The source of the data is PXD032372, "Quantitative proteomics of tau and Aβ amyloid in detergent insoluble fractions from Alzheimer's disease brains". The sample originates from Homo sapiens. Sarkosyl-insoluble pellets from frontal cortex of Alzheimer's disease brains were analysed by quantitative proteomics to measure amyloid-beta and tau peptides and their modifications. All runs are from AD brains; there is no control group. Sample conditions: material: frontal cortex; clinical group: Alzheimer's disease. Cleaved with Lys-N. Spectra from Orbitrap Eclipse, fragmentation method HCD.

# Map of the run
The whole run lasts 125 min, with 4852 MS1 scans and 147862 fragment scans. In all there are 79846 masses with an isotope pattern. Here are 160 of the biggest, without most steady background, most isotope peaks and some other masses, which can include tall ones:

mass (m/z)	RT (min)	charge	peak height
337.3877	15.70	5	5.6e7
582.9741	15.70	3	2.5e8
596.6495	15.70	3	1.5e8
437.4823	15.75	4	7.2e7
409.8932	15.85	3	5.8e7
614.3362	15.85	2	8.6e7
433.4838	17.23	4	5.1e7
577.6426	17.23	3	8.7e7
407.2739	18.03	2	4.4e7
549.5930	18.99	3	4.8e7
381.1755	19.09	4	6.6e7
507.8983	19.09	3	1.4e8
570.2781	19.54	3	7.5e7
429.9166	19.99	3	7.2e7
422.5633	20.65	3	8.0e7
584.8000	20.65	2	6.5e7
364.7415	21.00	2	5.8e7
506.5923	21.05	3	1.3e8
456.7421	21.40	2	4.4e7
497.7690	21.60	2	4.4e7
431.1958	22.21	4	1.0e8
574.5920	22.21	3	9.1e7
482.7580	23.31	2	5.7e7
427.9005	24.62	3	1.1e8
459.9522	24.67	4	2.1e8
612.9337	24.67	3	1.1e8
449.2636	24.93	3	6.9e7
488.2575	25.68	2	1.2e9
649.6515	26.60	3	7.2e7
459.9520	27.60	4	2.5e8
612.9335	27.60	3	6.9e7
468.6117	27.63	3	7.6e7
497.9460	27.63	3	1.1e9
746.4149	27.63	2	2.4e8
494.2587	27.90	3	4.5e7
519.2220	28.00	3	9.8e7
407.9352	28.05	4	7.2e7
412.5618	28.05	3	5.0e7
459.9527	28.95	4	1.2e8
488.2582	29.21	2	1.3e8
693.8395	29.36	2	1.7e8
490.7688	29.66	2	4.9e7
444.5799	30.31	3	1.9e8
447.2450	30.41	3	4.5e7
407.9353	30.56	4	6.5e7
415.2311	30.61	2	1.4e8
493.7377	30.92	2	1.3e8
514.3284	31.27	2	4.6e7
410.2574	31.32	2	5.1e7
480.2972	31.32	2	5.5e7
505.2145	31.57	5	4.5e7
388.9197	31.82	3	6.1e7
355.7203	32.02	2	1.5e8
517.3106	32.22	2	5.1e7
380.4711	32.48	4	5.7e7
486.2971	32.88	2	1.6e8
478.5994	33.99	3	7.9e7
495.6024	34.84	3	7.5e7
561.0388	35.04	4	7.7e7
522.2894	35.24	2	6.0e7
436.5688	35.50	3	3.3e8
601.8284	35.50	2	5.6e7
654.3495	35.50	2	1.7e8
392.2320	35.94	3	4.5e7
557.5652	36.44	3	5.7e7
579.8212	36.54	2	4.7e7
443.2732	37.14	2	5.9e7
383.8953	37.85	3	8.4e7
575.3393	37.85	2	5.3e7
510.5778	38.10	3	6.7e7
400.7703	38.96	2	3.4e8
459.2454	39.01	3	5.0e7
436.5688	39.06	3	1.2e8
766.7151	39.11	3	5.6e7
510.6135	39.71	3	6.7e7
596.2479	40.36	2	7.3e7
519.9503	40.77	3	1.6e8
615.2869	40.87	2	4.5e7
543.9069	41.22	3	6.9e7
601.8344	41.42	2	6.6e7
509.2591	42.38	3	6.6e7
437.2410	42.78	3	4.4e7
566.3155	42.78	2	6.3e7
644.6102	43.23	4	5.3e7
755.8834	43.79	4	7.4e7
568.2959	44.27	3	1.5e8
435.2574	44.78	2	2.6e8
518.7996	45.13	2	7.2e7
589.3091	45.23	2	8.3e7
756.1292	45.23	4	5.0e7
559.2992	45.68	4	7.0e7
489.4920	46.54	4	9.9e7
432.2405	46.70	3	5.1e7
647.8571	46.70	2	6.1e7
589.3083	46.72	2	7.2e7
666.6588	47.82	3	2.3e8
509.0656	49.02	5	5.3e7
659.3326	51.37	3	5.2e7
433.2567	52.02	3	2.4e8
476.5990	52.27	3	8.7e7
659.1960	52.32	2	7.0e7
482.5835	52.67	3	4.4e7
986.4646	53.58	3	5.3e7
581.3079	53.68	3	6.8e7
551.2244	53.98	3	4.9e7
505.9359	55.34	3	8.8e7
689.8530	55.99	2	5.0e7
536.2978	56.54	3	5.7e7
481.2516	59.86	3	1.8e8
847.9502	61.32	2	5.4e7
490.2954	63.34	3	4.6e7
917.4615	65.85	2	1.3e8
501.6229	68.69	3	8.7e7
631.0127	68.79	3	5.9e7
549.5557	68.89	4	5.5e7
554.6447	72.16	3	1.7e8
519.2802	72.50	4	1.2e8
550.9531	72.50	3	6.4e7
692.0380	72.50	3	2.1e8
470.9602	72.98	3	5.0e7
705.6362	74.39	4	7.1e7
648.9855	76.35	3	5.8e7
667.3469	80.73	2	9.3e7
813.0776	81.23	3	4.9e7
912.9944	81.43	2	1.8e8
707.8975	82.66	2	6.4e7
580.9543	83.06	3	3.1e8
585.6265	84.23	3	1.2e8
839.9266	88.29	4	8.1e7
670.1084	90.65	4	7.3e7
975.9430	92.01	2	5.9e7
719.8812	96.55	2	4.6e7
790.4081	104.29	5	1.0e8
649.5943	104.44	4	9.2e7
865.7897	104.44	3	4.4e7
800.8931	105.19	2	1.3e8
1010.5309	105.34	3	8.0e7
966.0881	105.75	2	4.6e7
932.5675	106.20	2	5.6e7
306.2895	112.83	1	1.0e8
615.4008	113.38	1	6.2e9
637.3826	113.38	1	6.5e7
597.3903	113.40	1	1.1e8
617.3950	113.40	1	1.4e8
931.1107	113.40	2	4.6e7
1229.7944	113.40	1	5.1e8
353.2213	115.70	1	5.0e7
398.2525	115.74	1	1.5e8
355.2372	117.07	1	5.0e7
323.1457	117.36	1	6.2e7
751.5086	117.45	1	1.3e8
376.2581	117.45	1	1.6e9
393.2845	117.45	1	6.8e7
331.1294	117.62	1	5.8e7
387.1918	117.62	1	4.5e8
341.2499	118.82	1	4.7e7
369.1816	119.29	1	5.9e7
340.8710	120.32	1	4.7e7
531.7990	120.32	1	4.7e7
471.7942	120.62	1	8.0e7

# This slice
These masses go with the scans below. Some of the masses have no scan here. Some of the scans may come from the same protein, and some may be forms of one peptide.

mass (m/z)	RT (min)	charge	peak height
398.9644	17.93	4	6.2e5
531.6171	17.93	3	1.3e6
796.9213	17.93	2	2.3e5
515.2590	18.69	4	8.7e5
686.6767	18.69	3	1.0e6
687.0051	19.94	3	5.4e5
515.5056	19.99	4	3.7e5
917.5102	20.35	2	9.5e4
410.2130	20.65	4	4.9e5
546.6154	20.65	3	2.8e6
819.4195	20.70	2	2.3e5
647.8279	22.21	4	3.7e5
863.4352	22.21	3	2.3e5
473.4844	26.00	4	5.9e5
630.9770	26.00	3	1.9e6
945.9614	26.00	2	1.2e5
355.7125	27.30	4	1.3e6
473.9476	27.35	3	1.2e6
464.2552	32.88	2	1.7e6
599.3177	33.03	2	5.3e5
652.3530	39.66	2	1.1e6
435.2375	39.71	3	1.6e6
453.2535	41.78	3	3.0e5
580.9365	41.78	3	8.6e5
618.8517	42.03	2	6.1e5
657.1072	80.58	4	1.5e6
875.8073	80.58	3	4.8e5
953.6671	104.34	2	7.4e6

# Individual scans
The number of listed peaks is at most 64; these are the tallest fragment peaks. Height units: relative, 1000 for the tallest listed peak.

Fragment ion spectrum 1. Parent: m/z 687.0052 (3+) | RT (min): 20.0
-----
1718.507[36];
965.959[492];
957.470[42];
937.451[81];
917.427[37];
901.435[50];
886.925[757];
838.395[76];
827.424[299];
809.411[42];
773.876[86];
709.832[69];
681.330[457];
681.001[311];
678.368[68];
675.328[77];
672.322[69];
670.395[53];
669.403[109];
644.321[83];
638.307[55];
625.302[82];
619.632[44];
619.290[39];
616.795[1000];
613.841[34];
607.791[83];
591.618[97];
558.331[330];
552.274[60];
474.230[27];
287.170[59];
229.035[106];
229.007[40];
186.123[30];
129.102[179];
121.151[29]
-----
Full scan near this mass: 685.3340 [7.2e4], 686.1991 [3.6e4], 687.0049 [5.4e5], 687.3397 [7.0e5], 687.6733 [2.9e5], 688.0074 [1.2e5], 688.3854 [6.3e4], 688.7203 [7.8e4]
Best match: KGTPEKAN[+0.9840]ERAGLREGSEE
P(correct): 99%
Other possibilities: -
Assignments: {"186.123": "b2", "287.170": "b3", "474.230": "y9++", "552.274": "y10++", "591.618": "y16+++", "607.791": "y11-H2O++", "616.795": "y11++", "625.302": "y17+++", "681.001": "p-H2O+++", "681.330": "p-NH3+++", "709.832": "y13++", "773.876": "y14++", "809.411": "b8-H2O", "827.424": "b8", "838.395": "y15++", "886.925": "y16++", "937.451": "y17++", "965.959": "y18++"}

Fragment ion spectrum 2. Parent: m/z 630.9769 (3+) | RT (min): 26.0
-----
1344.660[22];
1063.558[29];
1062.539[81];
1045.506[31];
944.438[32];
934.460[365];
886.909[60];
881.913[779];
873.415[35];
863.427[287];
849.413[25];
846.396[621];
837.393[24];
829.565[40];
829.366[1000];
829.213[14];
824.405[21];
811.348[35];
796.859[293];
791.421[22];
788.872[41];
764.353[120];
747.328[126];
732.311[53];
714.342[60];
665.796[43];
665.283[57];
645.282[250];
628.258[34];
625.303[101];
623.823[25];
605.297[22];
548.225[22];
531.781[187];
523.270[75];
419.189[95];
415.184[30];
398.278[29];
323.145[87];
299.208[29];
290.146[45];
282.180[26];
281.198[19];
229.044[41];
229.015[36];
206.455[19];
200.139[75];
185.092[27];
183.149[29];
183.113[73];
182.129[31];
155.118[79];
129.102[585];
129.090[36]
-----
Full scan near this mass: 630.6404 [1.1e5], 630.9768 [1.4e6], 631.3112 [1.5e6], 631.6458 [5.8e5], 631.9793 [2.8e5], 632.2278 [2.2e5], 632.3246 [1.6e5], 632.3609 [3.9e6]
Best match: KAVVYRETDPSPEERD
P(correct): 99%
Other possibilities: -
Assignments: {"182.129": "b2-H2O", "183.113": "b2-NH3", "185.092": "internal-PS", "200.139": "b2", "281.198": "b3-H2O", "282.180": "b3-NH3", "290.146": "y2", "299.208": "b3", "323.145": "y5++", "398.278": "b4", "415.184": "y7++", "419.189": "y3", "523.270": "b9-NH3++", "531.781": "b9++", "548.225": "y4", "623.823": "b11++", "625.303": "p-NH3+++", "628.258": "y5-NH3", "645.282": "y5", "665.796": "y11++", "732.311": "y6", "747.328": "y12++", "796.859": "y13++", "811.348": "y7-H2O", "829.366": "y7", "837.393": "y14-H2O++", "846.396": "y14++", "881.913": "y15++", "1062.539": "b9"}

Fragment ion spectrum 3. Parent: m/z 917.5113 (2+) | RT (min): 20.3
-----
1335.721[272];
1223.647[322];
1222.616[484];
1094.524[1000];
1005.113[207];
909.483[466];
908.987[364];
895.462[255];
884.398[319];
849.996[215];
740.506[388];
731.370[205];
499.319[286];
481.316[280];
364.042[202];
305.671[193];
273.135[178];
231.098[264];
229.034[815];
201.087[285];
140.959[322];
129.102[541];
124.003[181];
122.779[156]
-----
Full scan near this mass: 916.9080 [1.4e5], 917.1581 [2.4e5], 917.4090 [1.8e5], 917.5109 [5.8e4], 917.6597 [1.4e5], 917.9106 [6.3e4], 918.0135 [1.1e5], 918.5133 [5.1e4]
Best match: KIKELKPEQETTPRH
P(correct): 60%
Other possibilities: -
Assignments: {"481.316": "b4-H2O", "499.319": "b4", "740.506": "b6", "908.987": "p-NH3++", "909.483": "p-NH3++ isotope", "1094.524": "y9", "1222.616": "y10", "1335.721": "y11"}

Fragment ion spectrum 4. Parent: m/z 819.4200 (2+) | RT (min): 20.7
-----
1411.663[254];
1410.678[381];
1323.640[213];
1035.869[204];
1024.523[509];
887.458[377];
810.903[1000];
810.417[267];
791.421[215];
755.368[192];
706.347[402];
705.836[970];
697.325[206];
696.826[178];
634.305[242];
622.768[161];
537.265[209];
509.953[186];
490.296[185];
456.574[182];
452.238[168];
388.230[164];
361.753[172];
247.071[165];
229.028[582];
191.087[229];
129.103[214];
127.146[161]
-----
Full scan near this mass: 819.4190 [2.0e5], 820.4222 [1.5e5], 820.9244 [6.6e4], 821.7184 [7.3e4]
Best match: KVSGNQHEELQNVR
P(correct): 90%
Other possibilities: -
Assignments: {"388.230": "y3", "696.826": "y12-H2O++", "697.325": "y12-NH3++", "705.836": "y12++", "755.368": "y13++", "810.417": "p-H2O++", "810.903": "p-NH3++", "887.458": "y7", "1024.523": "y8", "1323.640": "y11", "1410.678": "y12"}

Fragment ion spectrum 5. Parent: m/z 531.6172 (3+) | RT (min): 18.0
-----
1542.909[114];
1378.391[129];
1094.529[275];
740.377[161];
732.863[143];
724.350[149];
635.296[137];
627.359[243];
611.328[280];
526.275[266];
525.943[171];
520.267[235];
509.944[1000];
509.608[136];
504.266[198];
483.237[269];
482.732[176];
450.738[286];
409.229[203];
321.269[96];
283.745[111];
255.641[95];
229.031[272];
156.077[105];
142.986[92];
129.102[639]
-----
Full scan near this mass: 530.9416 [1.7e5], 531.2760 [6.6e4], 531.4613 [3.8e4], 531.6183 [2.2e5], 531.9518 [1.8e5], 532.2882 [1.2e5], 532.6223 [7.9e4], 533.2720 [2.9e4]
Best match: KELKPEQETTPRH
P(correct): 99%
Other possibilities: -
Assignments: {"156.077": "y1", "255.641": "y4++", "409.229": "y3", "525.943": "p-NH3+++", "526.275": "p-NH3+++ isotope", "611.328": "y5", "724.350": "y12-NH3++", "732.863": "y12++", "740.377": "y6", "1094.529": "y9"}

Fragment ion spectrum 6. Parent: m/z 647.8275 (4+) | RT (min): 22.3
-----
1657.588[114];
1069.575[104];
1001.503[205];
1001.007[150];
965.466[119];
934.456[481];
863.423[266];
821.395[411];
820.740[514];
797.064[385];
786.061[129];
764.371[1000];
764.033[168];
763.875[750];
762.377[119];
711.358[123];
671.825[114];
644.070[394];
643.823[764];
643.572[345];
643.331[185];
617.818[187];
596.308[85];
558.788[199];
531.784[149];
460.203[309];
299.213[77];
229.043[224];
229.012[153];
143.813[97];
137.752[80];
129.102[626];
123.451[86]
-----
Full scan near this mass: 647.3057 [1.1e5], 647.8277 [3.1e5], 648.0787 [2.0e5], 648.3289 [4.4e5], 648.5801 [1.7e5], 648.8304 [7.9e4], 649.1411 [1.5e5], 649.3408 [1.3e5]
Compared with scan 2, the neutral mass is about 697.37 Da heavier. Shared peaks include that scan's b3 and b9++. Shifted by that mass, divided by the ion's charge: scan 2's y5++ to 671.825 (y11++ here), y7++ to 763.875 (y13++ here).
Best match: KAVVYRETDPSPEERDKKPQES
P(correct): 90%
Other possibilities: -
Assignments: {"299.213": "b3", "460.203": "y4", "531.784": "b9++", "558.788": "y9++", "643.331": "p-H2O++++", "643.572": "p-NH3++++", "643.823": "p-NH3++++ isotope", "644.070": "p-NH3++++ 2nd isotope", "671.825": "y11++", "763.875": "y13++", "764.033": "y19+++", "764.371": "y13++ isotope", "797.064": "y20+++", "820.740": "y21+++", "821.395": "y14++", "1001.007": "b17++", "1001.503": "b17++ isotope"}

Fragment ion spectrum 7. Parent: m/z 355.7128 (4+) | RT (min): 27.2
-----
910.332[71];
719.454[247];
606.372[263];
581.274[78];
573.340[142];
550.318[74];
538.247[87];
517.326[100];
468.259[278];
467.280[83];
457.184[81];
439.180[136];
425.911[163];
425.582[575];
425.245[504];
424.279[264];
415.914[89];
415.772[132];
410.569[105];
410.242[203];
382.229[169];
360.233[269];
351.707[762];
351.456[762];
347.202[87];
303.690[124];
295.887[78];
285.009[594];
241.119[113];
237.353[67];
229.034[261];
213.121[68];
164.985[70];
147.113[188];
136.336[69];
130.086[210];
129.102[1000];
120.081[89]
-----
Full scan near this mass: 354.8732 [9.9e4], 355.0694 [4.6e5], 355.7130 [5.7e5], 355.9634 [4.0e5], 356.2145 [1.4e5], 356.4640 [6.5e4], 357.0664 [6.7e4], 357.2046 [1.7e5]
Best match: KEESVKLFRGVK
P(correct): 90%
Other possibilities: -
Assignments: {"120.081": "immonium F", "129.102": "y1-H2O", "130.086": "y1-NH3", "147.113": "y1", "241.119": "b2-NH3", "303.690": "y5++", "351.456": "p-NH3++++", "351.707": "p-NH3++++ isotope", "360.233": "y6++", "415.772": "y7-NH3++", "424.279": "y7++", "425.245": "b11+++", "425.582": "b11+++ isotope", "517.326": "y9++", "550.318": "b9-H2O++", "573.340": "y10-NH3++", "606.372": "y5", "719.454": "y6"}

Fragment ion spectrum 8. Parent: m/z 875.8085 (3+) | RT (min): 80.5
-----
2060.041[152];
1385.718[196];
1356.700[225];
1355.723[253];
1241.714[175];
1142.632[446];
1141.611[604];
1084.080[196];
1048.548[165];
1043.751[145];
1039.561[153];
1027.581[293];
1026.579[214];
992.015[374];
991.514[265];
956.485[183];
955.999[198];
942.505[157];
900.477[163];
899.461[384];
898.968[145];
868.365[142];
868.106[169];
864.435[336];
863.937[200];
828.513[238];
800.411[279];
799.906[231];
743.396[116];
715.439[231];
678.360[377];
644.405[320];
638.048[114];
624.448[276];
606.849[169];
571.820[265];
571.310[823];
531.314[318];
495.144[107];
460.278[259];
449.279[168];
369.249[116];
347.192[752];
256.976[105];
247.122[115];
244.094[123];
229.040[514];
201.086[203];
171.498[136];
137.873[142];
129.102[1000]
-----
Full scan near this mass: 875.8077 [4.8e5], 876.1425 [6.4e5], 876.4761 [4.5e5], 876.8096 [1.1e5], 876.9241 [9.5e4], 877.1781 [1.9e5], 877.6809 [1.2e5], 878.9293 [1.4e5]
Best match: KRIIITGDEDVDQDQALALAIKEA
P(correct): 99%
Other possibilities: -
Assignments: {"201.086": "y2-H2O", "244.094": "internal-DQ", "347.192": "y3", "369.249": "internal-ALAL", "449.279": "b8++", "460.278": "y4", "531.314": "y5", "571.310": "b10++", "571.820": "y11++", "624.448": "b5", "644.405": "y6", "678.360": "b12++", "715.439": "y7", "799.906": "b14++", "800.411": "y15++", "828.513": "y8", "863.937": "b15++", "864.435": "b15++ isotope", "899.461": "b16++", "955.999": "b17++", "991.514": "b18++", "992.015": "b18++ isotope", "1026.579": "b9", "1039.561": "b19-NH3++", "1141.611": "b10", "1142.632": "y11", "1355.723": "b12", "1385.718": "y13"}

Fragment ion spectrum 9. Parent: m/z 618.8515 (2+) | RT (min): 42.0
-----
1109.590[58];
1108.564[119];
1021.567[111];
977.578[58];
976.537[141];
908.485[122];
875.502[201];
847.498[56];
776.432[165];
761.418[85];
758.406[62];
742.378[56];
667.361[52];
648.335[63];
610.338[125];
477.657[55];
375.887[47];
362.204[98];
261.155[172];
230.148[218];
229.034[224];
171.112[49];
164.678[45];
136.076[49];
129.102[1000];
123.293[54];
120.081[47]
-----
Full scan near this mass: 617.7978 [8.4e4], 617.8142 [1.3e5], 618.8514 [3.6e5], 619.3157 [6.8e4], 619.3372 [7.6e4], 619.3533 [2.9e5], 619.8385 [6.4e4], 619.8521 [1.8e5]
Best match: KSLFSNVVTKN
P(correct): 99%
Other possibilities: -
Assignments: {"120.081": "immonium F", "261.155": "y2", "362.204": "y3", "610.338": "p-NH3++", "761.418": "y7", "776.432": "b7", "875.502": "b8", "908.485": "y8", "976.537": "b9", "1021.567": "y9"}

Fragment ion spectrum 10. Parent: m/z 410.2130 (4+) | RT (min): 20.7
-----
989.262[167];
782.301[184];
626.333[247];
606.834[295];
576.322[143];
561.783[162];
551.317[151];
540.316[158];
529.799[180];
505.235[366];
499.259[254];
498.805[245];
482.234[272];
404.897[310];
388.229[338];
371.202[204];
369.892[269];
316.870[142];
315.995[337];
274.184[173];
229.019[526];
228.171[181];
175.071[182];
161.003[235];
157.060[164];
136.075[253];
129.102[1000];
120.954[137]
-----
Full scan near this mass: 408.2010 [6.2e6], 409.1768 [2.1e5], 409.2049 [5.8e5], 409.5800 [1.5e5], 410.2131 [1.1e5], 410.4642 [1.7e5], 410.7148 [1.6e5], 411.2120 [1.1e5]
Best match: KVSGNQHEELQNVR
P(correct): 90%
Other possibilities: -
Assignments: {"228.171": "b2", "274.184": "y2", "371.202": "y3-NH3", "388.229": "y3", "499.259": "y4-NH3", "505.235": "b9++", "561.783": "b10++"}

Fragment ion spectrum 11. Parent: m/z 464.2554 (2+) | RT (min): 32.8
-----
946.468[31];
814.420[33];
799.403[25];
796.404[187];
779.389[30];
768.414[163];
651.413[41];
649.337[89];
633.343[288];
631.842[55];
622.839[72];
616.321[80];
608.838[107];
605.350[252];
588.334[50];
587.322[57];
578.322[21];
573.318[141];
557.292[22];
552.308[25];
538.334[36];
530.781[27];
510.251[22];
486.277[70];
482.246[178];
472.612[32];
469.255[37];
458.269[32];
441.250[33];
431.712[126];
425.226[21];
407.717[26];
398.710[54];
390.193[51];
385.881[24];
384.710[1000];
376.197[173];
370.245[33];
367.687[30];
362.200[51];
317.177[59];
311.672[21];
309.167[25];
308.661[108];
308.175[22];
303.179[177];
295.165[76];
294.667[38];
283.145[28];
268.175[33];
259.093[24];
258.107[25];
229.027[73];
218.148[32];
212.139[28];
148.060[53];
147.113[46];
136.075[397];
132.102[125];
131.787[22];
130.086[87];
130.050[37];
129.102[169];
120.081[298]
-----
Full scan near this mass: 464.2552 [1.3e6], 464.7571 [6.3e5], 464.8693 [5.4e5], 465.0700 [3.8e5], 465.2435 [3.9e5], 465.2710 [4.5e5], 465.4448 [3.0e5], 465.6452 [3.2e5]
Best match: KRSNFYI
P(correct): 60%
Other possibilities: -
Assignments: {"120.081": "immonium F", "132.102": "y1", "136.075": "immonium Y", "268.175": "b2-NH3", "295.165": "y2", "308.175": "b5-H2O++", "308.661": "b5-NH3++", "317.177": "b5++", "390.193": "b6-NH3++", "398.710": "b6++", "469.255": "b4-NH3", "486.277": "b4", "605.350": "a5", "616.321": "b5-NH3", "633.343": "b5", "768.414": "a6", "779.389": "b6-NH3", "796.404": "b6", "799.403": "y6"}

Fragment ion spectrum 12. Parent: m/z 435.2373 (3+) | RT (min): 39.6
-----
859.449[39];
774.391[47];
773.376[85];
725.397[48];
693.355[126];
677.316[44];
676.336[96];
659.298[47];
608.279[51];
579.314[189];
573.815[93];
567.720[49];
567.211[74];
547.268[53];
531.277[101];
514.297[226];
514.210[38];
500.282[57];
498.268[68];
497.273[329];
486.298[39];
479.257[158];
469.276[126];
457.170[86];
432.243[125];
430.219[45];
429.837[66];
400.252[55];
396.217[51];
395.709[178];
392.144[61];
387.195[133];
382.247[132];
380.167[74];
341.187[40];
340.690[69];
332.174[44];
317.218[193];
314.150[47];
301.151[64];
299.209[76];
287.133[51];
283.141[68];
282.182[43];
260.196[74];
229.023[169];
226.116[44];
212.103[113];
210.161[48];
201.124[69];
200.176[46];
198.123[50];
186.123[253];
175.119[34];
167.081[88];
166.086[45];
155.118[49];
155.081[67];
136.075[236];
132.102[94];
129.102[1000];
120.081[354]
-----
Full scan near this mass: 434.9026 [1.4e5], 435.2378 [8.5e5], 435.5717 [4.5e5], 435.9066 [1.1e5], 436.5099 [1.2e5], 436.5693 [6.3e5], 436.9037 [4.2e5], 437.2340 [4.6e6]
Best match: KVATNPNFDGKL
P(correct): 99%
Other possibilities: -
Assignments: {"120.081": "immonium F", "132.102": "y1", "200.176": "a2", "210.161": "b2-H2O", "260.196": "y2", "282.182": "b3-NH3", "287.133": "internal-ATN", "299.209": "b3", "301.151": "internal-DGK", "317.218": "y3", "382.247": "b4-H2O", "387.195": "y7-NH3++", "395.709": "y7++", "400.252": "b4", "432.243": "y4", "497.273": "b5-NH3", "514.297": "b5", "579.314": "y5", "676.336": "y6-NH3", "693.355": "y6", "725.397": "b7", "773.376": "y7-NH3"}

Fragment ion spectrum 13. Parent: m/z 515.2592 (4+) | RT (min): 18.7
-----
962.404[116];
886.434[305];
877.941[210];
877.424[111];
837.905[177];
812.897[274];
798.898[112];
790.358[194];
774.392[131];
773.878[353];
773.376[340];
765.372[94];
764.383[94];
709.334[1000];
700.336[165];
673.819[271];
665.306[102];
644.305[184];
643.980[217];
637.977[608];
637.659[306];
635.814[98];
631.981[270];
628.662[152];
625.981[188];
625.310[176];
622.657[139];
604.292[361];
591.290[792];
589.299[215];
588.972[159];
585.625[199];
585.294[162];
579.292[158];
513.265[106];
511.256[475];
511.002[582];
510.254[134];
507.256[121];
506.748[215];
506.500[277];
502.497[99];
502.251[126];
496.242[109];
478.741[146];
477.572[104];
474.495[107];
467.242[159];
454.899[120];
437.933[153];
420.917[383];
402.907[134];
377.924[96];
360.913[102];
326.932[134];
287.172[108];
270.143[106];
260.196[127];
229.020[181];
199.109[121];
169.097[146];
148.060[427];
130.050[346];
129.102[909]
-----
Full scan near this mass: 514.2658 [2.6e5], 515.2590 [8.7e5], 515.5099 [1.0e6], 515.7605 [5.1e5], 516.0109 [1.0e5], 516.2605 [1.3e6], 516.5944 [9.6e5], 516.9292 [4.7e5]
Relative to scan 1, the neutral mass is about 0.99 Da lighter. The peaks in common include scan 1's b3. Shifted by that mass, divided by the ion's charge: scan 1's y13++ to 709.334, y14++ to 773.376, y15++ to 837.905, y16++ to 886.434, y16+++ to 591.290.
Best match: KGTPEKANERAGLREGSEE
P(correct): 90%
Other possibilities: -
Assignments: {"130.050": "y1-H2O", "148.060": "y1", "169.097": "b2-NH3", "270.143": "b3-NH3", "287.172": "b3", "496.242": "b5-NH3", "511.002": "p-NH3++++", "511.256": "p-NH3++++ isotope", "513.265": "b5", "591.290": "y16+++", "637.659": "b18+++", "643.980": "y18+++", "665.306": "y12-NH3++", "673.819": "y12++", "700.336": "y13-H2O++", "709.334": "y13++", "764.383": "y14-H2O++", "773.376": "y14++", "773.878": "y14++ isotope", "837.905": "y15++", "877.424": "y16-H2O++", "886.434": "y16++"}

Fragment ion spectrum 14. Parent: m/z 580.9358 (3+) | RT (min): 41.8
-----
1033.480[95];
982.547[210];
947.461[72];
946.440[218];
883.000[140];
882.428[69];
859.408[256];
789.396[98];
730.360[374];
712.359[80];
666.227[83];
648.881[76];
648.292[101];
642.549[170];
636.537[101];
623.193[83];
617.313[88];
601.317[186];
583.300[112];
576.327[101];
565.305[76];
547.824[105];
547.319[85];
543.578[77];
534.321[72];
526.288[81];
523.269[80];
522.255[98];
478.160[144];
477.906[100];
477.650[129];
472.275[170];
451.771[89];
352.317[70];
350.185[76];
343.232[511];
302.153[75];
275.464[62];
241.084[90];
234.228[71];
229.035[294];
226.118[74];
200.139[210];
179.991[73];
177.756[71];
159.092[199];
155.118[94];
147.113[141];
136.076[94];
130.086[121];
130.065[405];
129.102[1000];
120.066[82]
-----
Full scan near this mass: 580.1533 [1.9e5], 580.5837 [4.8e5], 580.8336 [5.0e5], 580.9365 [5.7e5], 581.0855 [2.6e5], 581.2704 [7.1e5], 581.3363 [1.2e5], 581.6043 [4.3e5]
Best match: KTYEWSSEEEEPVK
P(correct): 99%
Other possibilities: -
Assignments: {"129.102": "y1-H2O", "130.086": "y1-NH3", "136.076": "immonium Y", "147.113": "y1", "159.092": "immonium W", "343.232": "y3", "472.275": "y4", "522.255": "b4", "583.300": "y5-H2O", "601.317": "y5", "712.359": "y6-H2O", "730.360": "y6", "859.408": "y7", "946.440": "y8"}

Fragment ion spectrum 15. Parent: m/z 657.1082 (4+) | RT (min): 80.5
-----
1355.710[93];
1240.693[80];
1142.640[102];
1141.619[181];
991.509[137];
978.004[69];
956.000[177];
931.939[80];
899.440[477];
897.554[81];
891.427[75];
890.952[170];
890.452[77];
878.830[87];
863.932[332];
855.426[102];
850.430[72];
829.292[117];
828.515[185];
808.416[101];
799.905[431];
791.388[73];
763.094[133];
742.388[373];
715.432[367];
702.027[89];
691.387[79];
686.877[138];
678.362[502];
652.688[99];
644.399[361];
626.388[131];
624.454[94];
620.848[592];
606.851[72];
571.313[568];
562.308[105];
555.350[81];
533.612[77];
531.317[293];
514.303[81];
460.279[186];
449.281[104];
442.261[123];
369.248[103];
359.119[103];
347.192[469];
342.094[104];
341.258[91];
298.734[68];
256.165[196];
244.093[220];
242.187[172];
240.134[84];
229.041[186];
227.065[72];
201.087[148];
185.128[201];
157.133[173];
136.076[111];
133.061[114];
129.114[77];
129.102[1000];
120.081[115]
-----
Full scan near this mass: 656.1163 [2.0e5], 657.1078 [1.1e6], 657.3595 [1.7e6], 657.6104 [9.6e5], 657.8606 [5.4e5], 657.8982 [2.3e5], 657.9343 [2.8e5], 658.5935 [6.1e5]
The same neutral mass as scan 8, in a different charge state and at about the same time. The peaks in common include scan 8's b18++, y3, y4, y5, y6, y7, y8 and y11.
Best match: KRIIITGDEDVDQDQALALAIKEA
P(correct): 99%
Other possibilities: -
Assignments: {"129.114": "immonium R", "157.133": "internal-AL-CO", "185.128": "internal-AL", "201.087": "y2-H2O", "242.187": "internal-IK", "244.093": "internal-DQ", "256.165": "internal-ALA", "347.192": "y3", "359.119": "internal-DQD", "369.248": "internal-ALAL", "442.261": "y4-H2O", "449.281": "b8++", "460.279": "y4", "514.303": "y10++", "531.317": "y5", "533.612": "b14+++", "562.308": "b10-H2O++", "571.313": "b10++", "620.848": "b11++", "624.454": "b5", "626.388": "y6-H2O", "644.399": "y6", "678.362": "b12++", "715.432": "y7", "742.388": "b13++", "791.388": "b14-NH3++", "799.905": "b14++", "828.515": "y8", "855.426": "b15-NH3++", "863.932": "b15++", "890.452": "b16-H2O++", "890.952": "b16-NH3++", "897.554": "b8", "899.440": "b16++", "956.000": "b17++", "991.509": "b18++", "1141.619": "b10", "1142.640": "y11", "1240.693": "b11", "1355.710": "b12"}

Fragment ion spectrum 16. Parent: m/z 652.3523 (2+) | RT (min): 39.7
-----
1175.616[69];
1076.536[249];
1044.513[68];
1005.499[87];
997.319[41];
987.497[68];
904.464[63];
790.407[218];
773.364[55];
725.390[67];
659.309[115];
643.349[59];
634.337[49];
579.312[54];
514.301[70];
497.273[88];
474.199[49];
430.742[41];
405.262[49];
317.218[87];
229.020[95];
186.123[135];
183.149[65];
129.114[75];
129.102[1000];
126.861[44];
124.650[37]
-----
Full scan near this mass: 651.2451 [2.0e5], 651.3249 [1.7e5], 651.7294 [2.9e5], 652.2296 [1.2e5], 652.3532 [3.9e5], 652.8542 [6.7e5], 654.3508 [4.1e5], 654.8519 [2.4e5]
The same neutral mass as scan 12, in a different charge state and at about the same time. Shared peaks include scan 12's b5, b7, y3 and y5.
Best match: KVATNPNFDGKL
P(correct): 99%
Other possibilities: -
Assignments: {"186.123": "internal-GK", "317.218": "y3", "474.199": "internal-PNFD", "497.273": "b5-NH3", "514.301": "b5", "579.312": "y5", "643.349": "p-H2O++", "725.390": "b7", "790.407": "y7", "904.464": "y8", "987.497": "b9", "1005.499": "y9", "1044.513": "b10", "1076.536": "y10", "1175.616": "y11"}

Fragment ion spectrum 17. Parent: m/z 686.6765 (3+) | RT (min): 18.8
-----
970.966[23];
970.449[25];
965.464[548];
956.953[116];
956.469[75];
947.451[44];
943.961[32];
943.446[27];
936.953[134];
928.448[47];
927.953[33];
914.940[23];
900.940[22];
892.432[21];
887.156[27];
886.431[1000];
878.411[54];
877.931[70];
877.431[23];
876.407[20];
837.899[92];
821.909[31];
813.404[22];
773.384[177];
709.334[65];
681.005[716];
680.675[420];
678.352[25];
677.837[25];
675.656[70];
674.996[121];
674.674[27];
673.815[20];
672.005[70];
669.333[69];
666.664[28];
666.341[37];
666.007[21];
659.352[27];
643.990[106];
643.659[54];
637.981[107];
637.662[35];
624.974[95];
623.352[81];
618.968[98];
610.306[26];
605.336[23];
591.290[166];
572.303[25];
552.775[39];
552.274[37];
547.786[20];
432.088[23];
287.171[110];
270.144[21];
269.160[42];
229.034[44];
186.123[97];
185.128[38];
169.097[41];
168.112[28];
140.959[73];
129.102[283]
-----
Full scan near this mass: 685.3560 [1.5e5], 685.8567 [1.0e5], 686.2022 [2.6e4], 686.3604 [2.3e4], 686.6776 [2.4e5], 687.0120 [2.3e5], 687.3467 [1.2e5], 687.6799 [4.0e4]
The same neutral mass as scan 13, at another charge and at about the same time. Recurring here: that scan's b3, y12++, y13++, y14++, y15++, y16++ and y16+++.
Best match: KGTPEKANERAGLREGSEE
P(correct): 99%
Other possibilities: -
Assignments: {"168.112": "b2-H2O", "169.097": "b2-NH3", "186.123": "b2", "269.160": "b3-H2O", "270.144": "b3-NH3", "287.171": "b3", "547.786": "b10-NH3++", "552.274": "y10++", "552.775": "y10++ isotope", "591.290": "y16+++", "623.352": "b6-H2O", "624.974": "y17+++", "673.815": "y12++", "680.675": "p-H2O+++", "681.005": "p-NH3+++", "709.334": "y13++", "773.384": "y14++", "837.899": "y15++", "876.407": "y8", "877.431": "y16-H2O++", "886.431": "y16++", "927.953": "y17-H2O++", "928.448": "y17-NH3++", "936.953": "y17++", "947.451": "y9", "956.469": "y18-H2O++", "956.953": "y18-NH3++", "965.464": "y18++"}

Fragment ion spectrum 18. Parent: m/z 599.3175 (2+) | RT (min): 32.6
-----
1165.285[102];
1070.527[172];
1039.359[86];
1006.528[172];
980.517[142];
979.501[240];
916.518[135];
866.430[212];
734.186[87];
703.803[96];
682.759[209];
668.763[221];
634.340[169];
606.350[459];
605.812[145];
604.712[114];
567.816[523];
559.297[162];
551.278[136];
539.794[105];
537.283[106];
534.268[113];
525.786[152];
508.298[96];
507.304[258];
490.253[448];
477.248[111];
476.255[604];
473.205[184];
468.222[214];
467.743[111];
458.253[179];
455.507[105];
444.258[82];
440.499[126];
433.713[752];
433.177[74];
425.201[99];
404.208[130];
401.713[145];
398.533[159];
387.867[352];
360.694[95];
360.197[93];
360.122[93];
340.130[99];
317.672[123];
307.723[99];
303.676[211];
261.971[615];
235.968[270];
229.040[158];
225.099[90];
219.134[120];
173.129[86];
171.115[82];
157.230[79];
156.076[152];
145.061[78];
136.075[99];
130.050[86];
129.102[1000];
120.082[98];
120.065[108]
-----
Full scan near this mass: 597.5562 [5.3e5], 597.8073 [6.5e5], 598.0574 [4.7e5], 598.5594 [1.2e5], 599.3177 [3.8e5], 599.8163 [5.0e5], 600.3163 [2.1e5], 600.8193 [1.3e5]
Best match: KLQHPDM[+15.9949]LVT
P(correct): 99%
Other possibilities: -
Assignments: {"120.065": "y1", "219.134": "y2", "360.197": "b6++", "425.201": "b7-NH3++", "433.713": "b7++", "490.253": "b8++", "507.304": "b4", "539.794": "b9++", "866.430": "b7", "979.501": "b8"}

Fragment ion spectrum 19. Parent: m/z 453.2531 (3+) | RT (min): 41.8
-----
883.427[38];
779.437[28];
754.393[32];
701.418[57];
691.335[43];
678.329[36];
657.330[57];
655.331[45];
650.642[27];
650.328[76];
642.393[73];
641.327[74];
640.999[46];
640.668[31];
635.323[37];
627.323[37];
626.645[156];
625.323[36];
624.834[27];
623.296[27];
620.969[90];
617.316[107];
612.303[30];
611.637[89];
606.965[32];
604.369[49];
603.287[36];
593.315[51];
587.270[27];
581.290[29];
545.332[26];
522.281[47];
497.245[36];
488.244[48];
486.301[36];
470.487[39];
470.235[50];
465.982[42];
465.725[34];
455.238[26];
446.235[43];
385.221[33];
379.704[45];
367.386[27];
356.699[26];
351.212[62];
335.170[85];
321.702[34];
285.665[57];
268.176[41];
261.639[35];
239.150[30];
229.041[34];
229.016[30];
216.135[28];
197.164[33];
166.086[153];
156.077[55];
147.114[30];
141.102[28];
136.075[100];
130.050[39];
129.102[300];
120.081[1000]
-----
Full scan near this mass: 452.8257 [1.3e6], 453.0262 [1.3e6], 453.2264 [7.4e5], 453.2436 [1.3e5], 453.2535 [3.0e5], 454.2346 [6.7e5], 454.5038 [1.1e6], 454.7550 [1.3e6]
Best match: KNWLDPSKEIK
P(correct): 80%
Other possibilities: -
Assignments: {"129.102": "y1-H2O", "147.114": "y1", "351.212": "y6++", "604.369": "y5", "657.330": "b5", "701.418": "y6", "754.393": "b6"}

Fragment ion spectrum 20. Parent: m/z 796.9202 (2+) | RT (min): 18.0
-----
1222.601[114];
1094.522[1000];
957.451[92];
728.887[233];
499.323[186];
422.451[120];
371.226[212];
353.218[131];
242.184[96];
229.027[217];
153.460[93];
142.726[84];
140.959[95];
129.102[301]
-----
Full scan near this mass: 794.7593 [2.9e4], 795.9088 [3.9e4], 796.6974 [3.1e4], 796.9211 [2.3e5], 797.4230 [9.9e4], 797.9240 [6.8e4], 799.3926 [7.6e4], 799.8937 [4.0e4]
Best match: KELKPEQETTPRH
P(correct): 60%
Other possibilities: -
Assignments: {"242.184": "internal-LK", "353.218": "b3-H2O", "371.226": "b3", "499.323": "b4", "1094.522": "y9", "1222.601": "y10"}

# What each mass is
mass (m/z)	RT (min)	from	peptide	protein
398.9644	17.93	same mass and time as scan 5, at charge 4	KELKPEQETTPRH	EPB41L1
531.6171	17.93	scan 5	KELKPEQETTPRH	EPB41L1
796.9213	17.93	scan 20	KELKPEQETTPRH (uncertain)	EPB41L1, if the peptide is right
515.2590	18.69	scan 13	KGTPEKANERAGLREGSEE	EPB41L1
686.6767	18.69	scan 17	KGTPEKANERAGLREGSEE	EPB41L1
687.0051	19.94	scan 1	KGTPEKAN[+0.9840]ERAGLREGSEE	EPB41L1
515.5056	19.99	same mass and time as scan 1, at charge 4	KGTPEKAN[+0.9840]ERAGLREGSEE	EPB41L1
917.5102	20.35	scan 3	KIKELKPEQETTPRH (uncertain)	EPB41L1, if the peptide is right
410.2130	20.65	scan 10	KVSGNQHEELQNVR	ATL1
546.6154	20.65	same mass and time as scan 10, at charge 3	KVSGNQHEELQNVR	ATL1
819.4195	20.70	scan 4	KVSGNQHEELQNVR	ATL1
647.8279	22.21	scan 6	KAVVYRETDPSPEERDKKPQES	EPB41L1
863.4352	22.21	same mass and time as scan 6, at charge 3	KAVVYRETDPSPEERDKKPQES	EPB41L1
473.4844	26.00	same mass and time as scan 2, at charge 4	KAVVYRETDPSPEERD	EPB41L1
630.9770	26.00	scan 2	KAVVYRETDPSPEERD	EPB41L1
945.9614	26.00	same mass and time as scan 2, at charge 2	KAVVYRETDPSPEERD	EPB41L1
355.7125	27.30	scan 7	KEESVKLFRGVK	ATL1
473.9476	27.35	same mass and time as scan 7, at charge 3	KEESVKLFRGVK	ATL1
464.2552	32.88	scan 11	KRSNFYI (uncertain)	EPB41L1 (or a close relative), if the peptide is right
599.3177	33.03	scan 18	KLQHPDM[+15.9949]LVT	EPB41L1
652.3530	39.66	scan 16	KVATNPNFDGKL	ATL1
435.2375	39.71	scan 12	KVATNPNFDGKL	ATL1
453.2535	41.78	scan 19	KNWLDPSKEIK (uncertain)	EPB41L1, if the peptide is right
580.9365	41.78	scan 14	KTYEWSSEEEEPVK	ATL1
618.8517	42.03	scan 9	KSLFSNVVTKN	ATIC
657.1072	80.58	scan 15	KRIIITGDEDVDQDQALALAIKEA	EPB41L1
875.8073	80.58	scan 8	KRIIITGDEDVDQDQALALAIKEA	EPB41L1
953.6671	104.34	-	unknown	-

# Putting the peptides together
- Scans 1, 2, 5, 6, 8, 13, 15, 17 and 18: 6 peptides of Band 4.1-like protein 1 (EPB41L1, Q9H4G0). These scans cover residues 480-492, 548-566 and 826-881 of its 881 residues. Scans 3, 11, 19 and 20 may belong here too.
- Scans 4, 7, 10, 12, 14 and 16: 4 peptides of Atlastin-1 (ATL1, Q8WXF7). These scans cover residues 17-30, 241-254, 275-286 and 395-406 of its 558 residues.